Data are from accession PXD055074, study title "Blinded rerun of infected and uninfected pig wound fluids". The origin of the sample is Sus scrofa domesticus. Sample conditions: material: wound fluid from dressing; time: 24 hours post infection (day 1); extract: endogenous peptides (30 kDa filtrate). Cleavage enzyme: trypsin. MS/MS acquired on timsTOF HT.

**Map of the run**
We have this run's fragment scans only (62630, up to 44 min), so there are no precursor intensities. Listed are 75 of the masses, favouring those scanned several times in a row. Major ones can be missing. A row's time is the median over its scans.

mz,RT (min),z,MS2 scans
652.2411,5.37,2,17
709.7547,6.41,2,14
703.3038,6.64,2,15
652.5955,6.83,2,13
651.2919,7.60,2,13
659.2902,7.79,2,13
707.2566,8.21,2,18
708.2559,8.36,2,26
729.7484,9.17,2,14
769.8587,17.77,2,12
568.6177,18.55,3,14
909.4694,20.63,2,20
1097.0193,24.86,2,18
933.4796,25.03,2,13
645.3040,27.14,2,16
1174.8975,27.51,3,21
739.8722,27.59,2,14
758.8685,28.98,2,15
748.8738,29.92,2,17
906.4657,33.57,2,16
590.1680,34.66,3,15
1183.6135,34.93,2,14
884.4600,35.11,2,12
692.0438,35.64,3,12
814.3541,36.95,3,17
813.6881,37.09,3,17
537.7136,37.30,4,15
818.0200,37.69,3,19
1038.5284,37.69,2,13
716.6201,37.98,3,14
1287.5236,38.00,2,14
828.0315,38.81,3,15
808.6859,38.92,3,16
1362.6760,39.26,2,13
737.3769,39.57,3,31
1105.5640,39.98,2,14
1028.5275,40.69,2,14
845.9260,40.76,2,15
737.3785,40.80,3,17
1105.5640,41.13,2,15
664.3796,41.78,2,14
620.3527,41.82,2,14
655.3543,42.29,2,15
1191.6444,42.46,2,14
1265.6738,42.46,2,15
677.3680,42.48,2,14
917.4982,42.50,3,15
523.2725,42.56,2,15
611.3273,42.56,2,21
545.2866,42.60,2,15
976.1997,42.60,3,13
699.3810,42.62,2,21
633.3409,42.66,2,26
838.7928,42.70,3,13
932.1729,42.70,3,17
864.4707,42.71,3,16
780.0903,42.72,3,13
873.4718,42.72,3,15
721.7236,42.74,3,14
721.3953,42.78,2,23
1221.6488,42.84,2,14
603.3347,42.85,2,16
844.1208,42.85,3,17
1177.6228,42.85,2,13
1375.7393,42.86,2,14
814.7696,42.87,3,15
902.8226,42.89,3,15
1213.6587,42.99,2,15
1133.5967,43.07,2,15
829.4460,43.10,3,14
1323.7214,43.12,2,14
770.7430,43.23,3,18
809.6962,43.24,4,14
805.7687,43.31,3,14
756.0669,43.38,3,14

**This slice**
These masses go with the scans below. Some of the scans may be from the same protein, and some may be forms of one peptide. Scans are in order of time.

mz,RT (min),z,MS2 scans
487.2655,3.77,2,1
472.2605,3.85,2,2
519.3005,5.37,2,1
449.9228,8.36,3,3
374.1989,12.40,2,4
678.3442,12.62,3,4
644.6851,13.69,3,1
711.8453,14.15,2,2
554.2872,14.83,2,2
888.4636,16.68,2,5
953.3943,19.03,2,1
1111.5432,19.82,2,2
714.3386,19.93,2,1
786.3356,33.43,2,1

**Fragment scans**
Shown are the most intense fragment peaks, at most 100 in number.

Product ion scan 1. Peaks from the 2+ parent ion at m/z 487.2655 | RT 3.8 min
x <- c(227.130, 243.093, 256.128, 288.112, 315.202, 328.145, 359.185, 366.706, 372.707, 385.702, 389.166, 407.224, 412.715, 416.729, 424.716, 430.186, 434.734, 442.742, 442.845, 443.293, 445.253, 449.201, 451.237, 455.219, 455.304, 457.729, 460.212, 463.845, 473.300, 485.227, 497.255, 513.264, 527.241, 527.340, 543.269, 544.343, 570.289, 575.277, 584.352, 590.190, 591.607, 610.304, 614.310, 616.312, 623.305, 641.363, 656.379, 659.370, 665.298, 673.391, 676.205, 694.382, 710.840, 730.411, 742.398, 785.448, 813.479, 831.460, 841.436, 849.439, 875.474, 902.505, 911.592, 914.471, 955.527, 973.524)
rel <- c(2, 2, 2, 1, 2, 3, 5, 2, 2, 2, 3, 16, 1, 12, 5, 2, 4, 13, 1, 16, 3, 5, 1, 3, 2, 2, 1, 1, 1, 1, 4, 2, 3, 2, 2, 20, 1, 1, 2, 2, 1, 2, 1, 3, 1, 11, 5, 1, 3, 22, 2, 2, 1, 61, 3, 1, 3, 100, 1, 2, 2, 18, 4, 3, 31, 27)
Proposed peptide: AATGETKPKA (99%)
Fragment ions:
- 315.202: y3
- 443.293: y4
- 544.343: y5
- 673.391: y6
- 730.411: y7
- 831.460: y8
- 902.505: y9
- 430.186: b5
- 442.742: b9++
- 407.224: y8-H2O++
- 973.524: precursor
- 389.166: TGET internal

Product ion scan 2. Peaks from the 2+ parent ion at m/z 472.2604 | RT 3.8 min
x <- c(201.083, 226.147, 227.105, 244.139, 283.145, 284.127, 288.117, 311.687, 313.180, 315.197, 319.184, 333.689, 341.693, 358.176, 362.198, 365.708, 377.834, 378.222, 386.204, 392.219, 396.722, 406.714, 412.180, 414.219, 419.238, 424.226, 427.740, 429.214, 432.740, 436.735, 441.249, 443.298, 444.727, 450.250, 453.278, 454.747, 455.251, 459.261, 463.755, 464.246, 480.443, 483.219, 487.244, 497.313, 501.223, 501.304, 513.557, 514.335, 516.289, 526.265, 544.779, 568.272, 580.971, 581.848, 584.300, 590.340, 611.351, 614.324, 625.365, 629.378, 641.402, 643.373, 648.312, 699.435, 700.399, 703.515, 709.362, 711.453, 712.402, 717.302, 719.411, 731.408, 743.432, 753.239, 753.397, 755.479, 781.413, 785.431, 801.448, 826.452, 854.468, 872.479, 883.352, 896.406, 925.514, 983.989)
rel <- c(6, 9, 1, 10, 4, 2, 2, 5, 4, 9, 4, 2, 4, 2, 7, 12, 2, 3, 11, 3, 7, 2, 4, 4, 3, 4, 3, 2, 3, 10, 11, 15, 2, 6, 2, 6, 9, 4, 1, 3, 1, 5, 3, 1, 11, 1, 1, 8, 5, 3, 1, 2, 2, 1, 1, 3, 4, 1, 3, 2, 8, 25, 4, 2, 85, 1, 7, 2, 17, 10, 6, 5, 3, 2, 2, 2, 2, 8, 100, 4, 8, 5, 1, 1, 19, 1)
Proposed peptide: AATGEAKPKA (99%)
Fragment ions:
- 315.197: y3
- 443.298: y4
- 514.335: y5
- 643.373: y6
- 700.399: y7
- 801.448: y8
- 872.479: y9
- 501.223: b6
- 854.468: b9
- 427.740: b9++
- 497.313: y5-NH3
- 625.365: y6-H2O
- 341.693: y7-H2O++
- 392.219: y8-H2O++
- 283.145: b4-H2O
- 412.180: b5-H2O
- 483.219: b6-H2O
- 709.362: b8-NH3
- 463.755: precursor-NH3++
- 288.117: TGE internal
- 386.204: GEAK internal

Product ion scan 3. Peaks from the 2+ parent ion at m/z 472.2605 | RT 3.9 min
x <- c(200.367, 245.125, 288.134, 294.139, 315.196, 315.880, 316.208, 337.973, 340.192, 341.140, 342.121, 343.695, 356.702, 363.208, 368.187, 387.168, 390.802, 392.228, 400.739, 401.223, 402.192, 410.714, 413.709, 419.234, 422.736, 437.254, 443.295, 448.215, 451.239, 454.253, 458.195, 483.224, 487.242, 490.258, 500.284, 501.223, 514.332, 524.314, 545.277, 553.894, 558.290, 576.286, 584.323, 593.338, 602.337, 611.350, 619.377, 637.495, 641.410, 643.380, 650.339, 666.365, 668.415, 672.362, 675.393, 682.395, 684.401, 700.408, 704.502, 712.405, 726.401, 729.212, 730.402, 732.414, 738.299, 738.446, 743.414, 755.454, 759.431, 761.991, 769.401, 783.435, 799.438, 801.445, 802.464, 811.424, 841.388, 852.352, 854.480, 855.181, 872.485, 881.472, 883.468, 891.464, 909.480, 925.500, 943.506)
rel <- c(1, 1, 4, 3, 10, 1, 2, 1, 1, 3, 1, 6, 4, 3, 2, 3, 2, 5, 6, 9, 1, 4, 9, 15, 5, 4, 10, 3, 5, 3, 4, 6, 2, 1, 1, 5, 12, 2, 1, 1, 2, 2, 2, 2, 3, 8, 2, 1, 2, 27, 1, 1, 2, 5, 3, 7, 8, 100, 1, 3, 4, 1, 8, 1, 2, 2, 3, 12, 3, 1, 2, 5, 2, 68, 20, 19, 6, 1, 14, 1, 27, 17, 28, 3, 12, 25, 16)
The same precursor as scan 2 and at about the same time. The peaks in common include that scan's b6, b9, y4, y5, y6, y7, y8 and y9.
Proposed peptide: AATGEAKPKA (99%)
Fragment ions:
- 443.295: y4
- 514.332: y5
- 643.380: y6
- 700.408: y7
- 801.445: y8
- 401.223: y8++
- 872.485: y9
- 501.223: b6
- 854.480: b9
- 682.395: y7-H2O
- 783.435: y8-H2O
- 392.228: y8-H2O++
- 483.224: b6-H2O
- 419.234: b9-NH3++

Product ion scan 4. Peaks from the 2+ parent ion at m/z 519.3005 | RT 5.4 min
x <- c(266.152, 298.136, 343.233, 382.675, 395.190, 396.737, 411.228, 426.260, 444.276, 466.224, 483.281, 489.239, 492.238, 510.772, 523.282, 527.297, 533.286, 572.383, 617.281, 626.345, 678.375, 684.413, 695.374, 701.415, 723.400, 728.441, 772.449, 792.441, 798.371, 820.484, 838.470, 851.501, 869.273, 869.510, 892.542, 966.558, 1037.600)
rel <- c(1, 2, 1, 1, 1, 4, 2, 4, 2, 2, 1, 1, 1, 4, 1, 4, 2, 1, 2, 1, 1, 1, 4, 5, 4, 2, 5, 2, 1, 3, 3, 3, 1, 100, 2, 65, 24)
Proposed peptide: APPAEKTPVK (99%)
Fragment ions:
- 343.233: y3
- 444.276: y4
- 572.383: y5
- 701.415: y6
- 772.449: y7
- 869.510: y8
- 966.558: y9
- 266.152: b3
- 466.224: b5
- 695.374: b7
- 851.501: y8-H2O
- 426.260: y8-H2O++
- 1037.600: precursor
- 298.136: PAE internal
- 395.190: PPAE internal
- 523.282: PPAEK internal

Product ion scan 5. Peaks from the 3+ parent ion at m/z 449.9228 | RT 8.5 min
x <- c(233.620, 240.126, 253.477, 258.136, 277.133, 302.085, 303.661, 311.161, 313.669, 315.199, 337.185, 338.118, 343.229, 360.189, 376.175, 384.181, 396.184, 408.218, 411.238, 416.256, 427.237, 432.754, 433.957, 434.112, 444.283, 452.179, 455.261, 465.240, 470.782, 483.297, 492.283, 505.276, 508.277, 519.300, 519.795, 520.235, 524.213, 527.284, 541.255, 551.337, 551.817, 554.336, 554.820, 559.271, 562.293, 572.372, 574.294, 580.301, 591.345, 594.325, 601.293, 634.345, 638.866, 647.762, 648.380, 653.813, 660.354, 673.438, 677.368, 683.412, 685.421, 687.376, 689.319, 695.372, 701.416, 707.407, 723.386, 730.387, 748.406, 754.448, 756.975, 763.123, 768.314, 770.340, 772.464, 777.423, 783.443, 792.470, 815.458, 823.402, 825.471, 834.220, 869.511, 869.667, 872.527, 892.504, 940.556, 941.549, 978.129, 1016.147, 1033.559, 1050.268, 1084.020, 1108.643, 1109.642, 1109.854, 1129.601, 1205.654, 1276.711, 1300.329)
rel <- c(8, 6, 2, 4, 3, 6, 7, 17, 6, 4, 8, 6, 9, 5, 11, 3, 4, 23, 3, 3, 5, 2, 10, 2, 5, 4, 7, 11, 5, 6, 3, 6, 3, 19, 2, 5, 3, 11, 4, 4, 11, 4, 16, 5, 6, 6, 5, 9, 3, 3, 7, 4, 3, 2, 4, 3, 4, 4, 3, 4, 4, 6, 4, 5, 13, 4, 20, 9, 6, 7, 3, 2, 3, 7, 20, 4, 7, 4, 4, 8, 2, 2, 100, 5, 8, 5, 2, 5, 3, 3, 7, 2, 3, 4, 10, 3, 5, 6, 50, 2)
Proposed peptide: APAAPAPAEKTPVK (99%)
Fragment ions:
- 343.229: y3
- 444.283: y4
- 572.372: y5
- 701.416: y6
- 772.464: y7
- 869.511: y8
- 940.556: y9
- 470.782: y9++
- 519.300: y10++
- 1108.643: y11
- 554.820: y11++
- 1276.711: y13
- 638.866: y13++
- 408.218: b5
- 683.412: y6-H2O
- 754.448: y7-H2O
- 337.185: PAAP internal
- 505.276: PAAPAP internal
- 527.284: PAEKT internal
- 594.325: PAPAEK internal

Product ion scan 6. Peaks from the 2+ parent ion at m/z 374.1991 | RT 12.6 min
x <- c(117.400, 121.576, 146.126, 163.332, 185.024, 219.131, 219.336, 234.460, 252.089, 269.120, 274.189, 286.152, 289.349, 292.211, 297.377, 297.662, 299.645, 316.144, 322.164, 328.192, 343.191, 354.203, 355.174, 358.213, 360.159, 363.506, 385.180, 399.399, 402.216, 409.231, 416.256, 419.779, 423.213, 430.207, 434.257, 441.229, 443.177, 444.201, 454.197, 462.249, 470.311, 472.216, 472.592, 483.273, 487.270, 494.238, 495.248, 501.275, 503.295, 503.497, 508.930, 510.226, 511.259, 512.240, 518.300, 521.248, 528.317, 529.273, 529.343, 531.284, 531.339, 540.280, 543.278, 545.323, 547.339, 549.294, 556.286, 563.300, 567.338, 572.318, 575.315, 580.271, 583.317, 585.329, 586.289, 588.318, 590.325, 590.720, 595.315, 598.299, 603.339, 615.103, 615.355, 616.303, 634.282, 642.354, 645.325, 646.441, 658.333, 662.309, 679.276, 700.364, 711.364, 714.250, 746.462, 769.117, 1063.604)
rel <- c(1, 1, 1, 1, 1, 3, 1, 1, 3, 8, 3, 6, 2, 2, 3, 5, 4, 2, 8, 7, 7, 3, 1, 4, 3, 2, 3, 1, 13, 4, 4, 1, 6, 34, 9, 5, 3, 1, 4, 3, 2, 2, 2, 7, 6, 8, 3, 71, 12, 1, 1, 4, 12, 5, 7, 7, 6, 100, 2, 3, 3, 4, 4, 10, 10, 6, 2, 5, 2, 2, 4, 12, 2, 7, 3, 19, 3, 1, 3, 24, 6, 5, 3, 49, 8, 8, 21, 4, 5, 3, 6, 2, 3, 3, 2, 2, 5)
Proposed peptide: ERSGVSL (80%)
Fragment ions:
- 219.131: y2
- 462.249: y5
- 286.152: b2
- 430.207: b4
- 529.273: b5
- 616.303: b6
- 269.120: b2-NH3
- 355.174: b3-H2O
- 511.259: b5-H2O
- 512.240: b5-NH3
- 598.299: b6-H2O
- 299.645: b6-H2O++
- 501.275: a5

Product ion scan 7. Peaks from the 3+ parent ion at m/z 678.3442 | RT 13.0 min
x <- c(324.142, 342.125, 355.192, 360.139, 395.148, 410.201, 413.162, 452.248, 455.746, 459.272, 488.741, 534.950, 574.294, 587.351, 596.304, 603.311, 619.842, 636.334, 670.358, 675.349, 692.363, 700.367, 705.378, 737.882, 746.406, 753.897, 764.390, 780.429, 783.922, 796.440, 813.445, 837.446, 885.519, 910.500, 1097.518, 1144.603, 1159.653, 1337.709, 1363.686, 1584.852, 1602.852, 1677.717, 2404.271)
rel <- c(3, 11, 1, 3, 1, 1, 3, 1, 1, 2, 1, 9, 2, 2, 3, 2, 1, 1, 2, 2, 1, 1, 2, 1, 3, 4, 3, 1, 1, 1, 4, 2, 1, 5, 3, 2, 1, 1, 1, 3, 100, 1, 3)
Proposed peptide: [Acetyl]-SETAPPAPAASTPPEKPSAGK (90%)
Fragment ions:
- 587.351: y6
- 813.445: y8
- 910.500: y9
- 1337.709: y14
- 1602.852: y17
- 837.446: y18++
- 360.139: b3
- 1584.852: y17-H2O
- 342.125: b3-H2O
- 413.162: b4-H2O
- 452.248: PPEK internal
- 636.334: PPEKPS internal

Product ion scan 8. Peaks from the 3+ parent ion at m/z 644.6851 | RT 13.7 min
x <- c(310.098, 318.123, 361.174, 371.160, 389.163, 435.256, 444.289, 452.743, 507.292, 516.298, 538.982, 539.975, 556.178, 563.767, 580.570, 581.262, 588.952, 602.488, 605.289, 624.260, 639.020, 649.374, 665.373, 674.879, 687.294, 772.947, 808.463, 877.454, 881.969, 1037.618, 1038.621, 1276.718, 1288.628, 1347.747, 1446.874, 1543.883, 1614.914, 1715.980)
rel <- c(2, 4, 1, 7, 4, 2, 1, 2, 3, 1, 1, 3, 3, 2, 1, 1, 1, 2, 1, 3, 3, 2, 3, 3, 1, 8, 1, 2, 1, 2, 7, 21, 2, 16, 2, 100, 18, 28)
Proposed peptide: SETAPVAPAAPAPAEKTPVK (90%)
Fragment ions:
- 444.289: y4
- 435.256: y8++
- 1037.618: y10
- 1276.718: y13
- 1347.747: y14
- 1543.883: y16
- 1614.914: y17
- 1715.980: y18
- 389.163: b4
- 665.373: y14-H2O++
- 371.160: b4-H2O
- 877.454: b10-H2O
- 639.020: precursor-NH3+++
- 507.292: PVAPAA internal

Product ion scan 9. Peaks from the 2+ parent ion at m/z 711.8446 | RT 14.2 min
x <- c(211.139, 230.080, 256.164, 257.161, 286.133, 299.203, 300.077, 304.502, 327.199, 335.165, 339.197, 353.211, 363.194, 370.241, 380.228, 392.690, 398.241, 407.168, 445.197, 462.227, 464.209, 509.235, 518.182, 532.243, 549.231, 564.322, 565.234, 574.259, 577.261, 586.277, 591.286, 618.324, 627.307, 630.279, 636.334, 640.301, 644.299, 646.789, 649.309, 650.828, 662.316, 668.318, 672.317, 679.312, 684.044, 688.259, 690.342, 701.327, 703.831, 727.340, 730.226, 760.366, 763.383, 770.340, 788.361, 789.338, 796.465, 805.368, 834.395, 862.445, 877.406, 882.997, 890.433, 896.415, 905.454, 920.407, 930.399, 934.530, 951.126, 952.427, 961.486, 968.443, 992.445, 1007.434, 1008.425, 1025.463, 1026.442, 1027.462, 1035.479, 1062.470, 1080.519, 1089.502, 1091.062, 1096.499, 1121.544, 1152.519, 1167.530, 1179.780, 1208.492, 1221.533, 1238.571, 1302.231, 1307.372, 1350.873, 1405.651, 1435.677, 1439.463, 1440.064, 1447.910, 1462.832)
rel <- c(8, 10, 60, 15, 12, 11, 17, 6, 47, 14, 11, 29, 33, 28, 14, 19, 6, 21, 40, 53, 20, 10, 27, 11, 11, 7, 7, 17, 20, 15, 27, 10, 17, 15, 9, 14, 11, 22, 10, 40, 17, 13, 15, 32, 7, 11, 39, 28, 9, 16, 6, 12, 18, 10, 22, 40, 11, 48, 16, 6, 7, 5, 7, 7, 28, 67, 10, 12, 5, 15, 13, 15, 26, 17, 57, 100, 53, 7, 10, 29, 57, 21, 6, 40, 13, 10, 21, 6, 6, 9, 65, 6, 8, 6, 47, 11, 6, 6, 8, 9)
Proposed peptide: ALAAAGYDVEKNNS (99%)
Fragment ions:
- 462.227: y4
- 690.342: y6
- 805.368: y7
- 968.443: y8
- 1025.463: y9
- 1096.499: y10
- 1167.530: y11
- 1238.571: y12
- 256.164: b3
- 327.199: b4
- 398.241: b5
- 618.324: b7
- 445.197: y4-NH3
- 1007.434: y9-H2O
- 1008.425: y9-NH3
- 1221.533: y12-NH3
- 380.228: b5-H2O

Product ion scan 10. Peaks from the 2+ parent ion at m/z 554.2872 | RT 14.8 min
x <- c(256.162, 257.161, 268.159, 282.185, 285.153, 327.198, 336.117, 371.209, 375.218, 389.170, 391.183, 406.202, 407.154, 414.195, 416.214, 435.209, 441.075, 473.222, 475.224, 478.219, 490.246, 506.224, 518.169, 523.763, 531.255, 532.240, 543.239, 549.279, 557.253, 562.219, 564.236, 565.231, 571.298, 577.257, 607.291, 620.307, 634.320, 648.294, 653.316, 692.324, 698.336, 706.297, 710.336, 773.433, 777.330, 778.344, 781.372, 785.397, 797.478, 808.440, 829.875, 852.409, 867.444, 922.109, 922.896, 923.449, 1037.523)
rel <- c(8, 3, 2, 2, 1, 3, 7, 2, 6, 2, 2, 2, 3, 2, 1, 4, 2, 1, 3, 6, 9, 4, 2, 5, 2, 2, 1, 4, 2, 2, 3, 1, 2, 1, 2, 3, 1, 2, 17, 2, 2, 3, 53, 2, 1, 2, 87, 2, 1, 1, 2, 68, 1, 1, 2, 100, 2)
Against scan 9, the neutral mass is about 315.11 Da lighter. Recurring here: that scan's b3 and b4. Shifted by that mass: that scan's y6 to 375.218 (y3 here), y7 to 490.246 (y4 here), y8 to 653.316 (y5 here), y9 to 710.336 (y6 here), y10 to 781.372 (y7 here).
Proposed peptide: ALAAAGYDVEK (99%)
Fragment ions:
- 375.218: y3
- 490.246: y4
- 653.316: y5
- 710.336: y6
- 781.372: y7
- 391.183: y7++
- 852.409: y8
- 923.449: y9
- 256.162: b3
- 327.198: b4
- 473.222: y4-NH3
- 692.324: y6-H2O
- 336.117: GYD internal
- 407.154: AGYD internal

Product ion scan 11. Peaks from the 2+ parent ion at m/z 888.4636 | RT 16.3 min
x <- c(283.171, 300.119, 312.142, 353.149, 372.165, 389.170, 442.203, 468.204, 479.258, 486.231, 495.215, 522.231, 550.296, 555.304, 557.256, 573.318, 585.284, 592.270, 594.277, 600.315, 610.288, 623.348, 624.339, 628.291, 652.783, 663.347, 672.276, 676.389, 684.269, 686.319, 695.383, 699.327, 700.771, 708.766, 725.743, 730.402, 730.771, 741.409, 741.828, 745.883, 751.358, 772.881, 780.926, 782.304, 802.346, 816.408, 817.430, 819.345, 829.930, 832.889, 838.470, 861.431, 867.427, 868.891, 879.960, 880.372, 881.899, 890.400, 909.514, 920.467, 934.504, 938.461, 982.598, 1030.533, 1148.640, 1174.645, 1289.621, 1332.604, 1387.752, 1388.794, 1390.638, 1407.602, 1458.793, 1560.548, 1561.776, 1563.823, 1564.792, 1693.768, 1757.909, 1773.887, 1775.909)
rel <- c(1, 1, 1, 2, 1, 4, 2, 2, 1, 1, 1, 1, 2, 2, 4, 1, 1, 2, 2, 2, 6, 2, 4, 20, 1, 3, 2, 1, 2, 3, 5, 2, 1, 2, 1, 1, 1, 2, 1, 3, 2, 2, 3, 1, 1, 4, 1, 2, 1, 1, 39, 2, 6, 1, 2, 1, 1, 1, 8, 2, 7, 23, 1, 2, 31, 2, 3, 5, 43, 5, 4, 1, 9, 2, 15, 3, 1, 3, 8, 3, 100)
Proposed peptide: SETAPAAPAAAPPAEKTPV (99%)
Fragment ions:
- 573.318: y5
- 741.409: y7
- 838.470: y8
- 909.514: y9
- 1148.640: y12
- 1387.752: y15
- 1458.793: y16
- 389.170: b4
- 557.256: b6
- 628.291: b7
- 867.427: b10
- 938.461: b11
- 1561.776: b17
- 829.930: b18++
- 555.304: y5-H2O
- 300.119: b3-H2O
- 468.204: b5-H2O
- 610.288: b7-H2O
- 772.881: b17-NH3++
- 879.960: precursor-NH3++
- 1775.909: precursor
- 479.258: PAAPAA internal
- 624.339: PPAEKT internal

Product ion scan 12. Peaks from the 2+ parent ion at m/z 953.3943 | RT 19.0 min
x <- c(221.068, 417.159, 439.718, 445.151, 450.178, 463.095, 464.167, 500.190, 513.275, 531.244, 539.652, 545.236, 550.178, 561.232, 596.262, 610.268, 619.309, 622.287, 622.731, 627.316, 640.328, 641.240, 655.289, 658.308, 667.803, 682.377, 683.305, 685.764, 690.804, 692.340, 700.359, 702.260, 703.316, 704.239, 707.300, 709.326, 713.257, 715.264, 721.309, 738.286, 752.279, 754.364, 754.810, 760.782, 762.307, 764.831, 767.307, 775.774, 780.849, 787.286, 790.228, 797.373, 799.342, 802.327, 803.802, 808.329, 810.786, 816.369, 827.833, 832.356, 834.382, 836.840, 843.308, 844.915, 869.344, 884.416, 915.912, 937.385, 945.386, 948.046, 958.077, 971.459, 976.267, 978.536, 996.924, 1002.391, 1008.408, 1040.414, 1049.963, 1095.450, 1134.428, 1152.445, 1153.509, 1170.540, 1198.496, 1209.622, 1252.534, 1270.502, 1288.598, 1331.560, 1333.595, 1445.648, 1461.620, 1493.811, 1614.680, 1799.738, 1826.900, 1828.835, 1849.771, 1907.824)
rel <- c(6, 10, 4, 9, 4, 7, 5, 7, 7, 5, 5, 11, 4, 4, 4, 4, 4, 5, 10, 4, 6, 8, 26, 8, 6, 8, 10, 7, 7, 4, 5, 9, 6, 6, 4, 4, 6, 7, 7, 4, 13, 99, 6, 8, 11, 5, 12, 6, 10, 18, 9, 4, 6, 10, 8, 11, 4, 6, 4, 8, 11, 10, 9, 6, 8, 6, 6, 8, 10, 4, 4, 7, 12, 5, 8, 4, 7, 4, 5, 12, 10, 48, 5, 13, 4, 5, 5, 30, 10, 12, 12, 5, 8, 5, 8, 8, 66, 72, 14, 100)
Proposed peptide: not identified

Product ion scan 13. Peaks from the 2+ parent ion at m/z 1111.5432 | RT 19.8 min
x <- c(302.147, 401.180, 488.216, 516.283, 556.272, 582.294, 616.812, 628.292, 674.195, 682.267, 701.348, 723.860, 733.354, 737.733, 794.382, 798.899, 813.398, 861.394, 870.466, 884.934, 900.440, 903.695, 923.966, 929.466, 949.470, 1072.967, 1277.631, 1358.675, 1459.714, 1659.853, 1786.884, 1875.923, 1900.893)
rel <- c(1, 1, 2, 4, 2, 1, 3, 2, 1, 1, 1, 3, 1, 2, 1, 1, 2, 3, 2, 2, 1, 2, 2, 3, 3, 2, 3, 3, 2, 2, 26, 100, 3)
Proposed peptide: no peptide assigned

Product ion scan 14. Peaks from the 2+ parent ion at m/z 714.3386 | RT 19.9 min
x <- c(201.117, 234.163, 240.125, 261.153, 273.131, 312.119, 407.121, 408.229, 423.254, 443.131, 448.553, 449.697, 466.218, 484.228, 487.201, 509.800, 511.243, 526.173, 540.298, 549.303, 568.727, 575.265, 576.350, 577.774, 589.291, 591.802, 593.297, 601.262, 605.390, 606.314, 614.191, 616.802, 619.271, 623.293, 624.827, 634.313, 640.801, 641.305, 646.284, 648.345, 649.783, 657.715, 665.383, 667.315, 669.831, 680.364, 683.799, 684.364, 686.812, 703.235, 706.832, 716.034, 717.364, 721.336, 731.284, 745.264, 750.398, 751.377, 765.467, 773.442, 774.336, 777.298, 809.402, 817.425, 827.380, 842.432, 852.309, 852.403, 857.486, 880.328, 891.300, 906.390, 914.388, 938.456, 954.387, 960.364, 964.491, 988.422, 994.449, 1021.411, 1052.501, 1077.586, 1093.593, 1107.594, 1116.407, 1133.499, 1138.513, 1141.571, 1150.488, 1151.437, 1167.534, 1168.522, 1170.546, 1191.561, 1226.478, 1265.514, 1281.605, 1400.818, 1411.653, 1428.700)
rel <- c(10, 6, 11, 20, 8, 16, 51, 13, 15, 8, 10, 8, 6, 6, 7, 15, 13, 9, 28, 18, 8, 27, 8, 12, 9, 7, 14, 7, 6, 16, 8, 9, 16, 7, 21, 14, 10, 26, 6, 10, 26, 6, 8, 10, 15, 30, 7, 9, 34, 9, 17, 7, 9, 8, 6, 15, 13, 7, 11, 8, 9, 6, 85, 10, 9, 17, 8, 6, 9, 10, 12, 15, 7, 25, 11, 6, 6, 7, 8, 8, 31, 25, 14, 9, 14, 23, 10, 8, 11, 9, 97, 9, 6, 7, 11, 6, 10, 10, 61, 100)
Proposed peptide: FIDNEEQEYIK (99%)
Fragment ions:
- 423.254: y3
- 680.364: y5
- 809.402: y6
- 938.456: y7
- 1052.501: y8
- 1167.534: y9
- 640.801: y10++
- 619.271: b5
- 575.265: y9-H2O++
- 601.262: b5-H2O
- 731.284: b6-NH3
- 1150.488: b9-H2O
- 1151.437: b9-NH3

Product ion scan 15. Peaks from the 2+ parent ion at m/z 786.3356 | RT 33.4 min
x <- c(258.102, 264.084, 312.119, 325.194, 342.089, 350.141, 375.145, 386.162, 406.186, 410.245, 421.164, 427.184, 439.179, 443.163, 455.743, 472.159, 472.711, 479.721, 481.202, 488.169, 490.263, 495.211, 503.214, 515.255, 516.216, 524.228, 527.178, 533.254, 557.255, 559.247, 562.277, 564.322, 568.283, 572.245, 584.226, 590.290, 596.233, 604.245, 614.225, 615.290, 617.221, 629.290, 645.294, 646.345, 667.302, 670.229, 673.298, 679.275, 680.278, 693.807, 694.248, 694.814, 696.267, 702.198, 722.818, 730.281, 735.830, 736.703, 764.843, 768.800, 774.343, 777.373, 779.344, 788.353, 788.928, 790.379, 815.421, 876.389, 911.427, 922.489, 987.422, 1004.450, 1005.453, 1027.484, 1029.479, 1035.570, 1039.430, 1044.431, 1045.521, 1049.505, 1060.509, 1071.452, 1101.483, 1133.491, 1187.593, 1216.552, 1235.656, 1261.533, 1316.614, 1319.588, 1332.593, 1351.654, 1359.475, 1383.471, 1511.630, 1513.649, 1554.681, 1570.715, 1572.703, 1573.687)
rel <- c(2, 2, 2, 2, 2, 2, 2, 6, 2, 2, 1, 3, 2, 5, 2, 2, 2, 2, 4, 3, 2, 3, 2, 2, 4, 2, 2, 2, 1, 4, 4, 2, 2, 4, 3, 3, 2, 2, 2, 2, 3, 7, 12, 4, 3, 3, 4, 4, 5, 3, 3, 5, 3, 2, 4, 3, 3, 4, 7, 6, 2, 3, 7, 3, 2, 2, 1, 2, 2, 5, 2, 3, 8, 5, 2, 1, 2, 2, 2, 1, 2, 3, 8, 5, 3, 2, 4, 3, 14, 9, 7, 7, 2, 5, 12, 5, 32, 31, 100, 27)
Proposed peptide: QAWFIDNEEQEY (45%)
Fragment ions:
- 439.179: y3
- 1039.430: y8
- 533.254: b4
- 646.345: b5
- 1004.450: b8
- 1133.491: b9
- 1261.533: b10
- 421.164: y3-H2O
- 516.216: b4-NH3
- 987.422: b8-NH3

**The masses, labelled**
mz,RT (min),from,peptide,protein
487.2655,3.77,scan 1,AATGETKPKA,Histone H2B (A0A8W4FCQ5)
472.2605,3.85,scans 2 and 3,AATGEAKPKA,a variant or close relative of Histone H2B (A0A8W4FCQ5)
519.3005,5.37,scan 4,APPAEKTPVK,Histone H2B (A0A8W4FCQ5)
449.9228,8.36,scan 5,APAAPAPAEKTPVK,a variant or close relative of Histone H2B (A0A8W4FCQ5)
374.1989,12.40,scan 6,ERSGVSL (uncertain),"Histone H2B (A0A8W4FCQ5), if the peptide is right"
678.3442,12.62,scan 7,[Acetyl]-SETAPPAPAASTPPEKPSAGK,a variant or close relative of Histone H2B (A0A8W4FCQ5)
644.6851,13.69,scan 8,SETAPVAPAAPAPAEKTPVK,a variant or close relative of Histone H2B (A0A8W4FCQ5)
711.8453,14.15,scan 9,ALAAAGYDVEKNNS,Histone H2B (A0A8W4FCQ5)
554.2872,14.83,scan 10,ALAAAGYDVEK,Histone H2B (A0A8W4FCQ5)
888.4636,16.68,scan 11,SETAPAAPAAAPPAEKTPV,Histone H2B (A0A8W4FCQ5)
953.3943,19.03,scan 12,unlabelled,-
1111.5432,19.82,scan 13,unlabelled,-
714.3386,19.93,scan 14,FIDNEEQEYIK,ANXA1
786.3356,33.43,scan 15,QAWFIDNEEQEY (only a guess),"ANXA1, if the peptide is right"

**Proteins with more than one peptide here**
- Scans 1, 2, 3, 4, 5, 7, 8, 9, 10 and 11: 9 peptides of Histone H2B (A0A8W4FCQ5) or of its close relatives. Scan 6 may belong here too.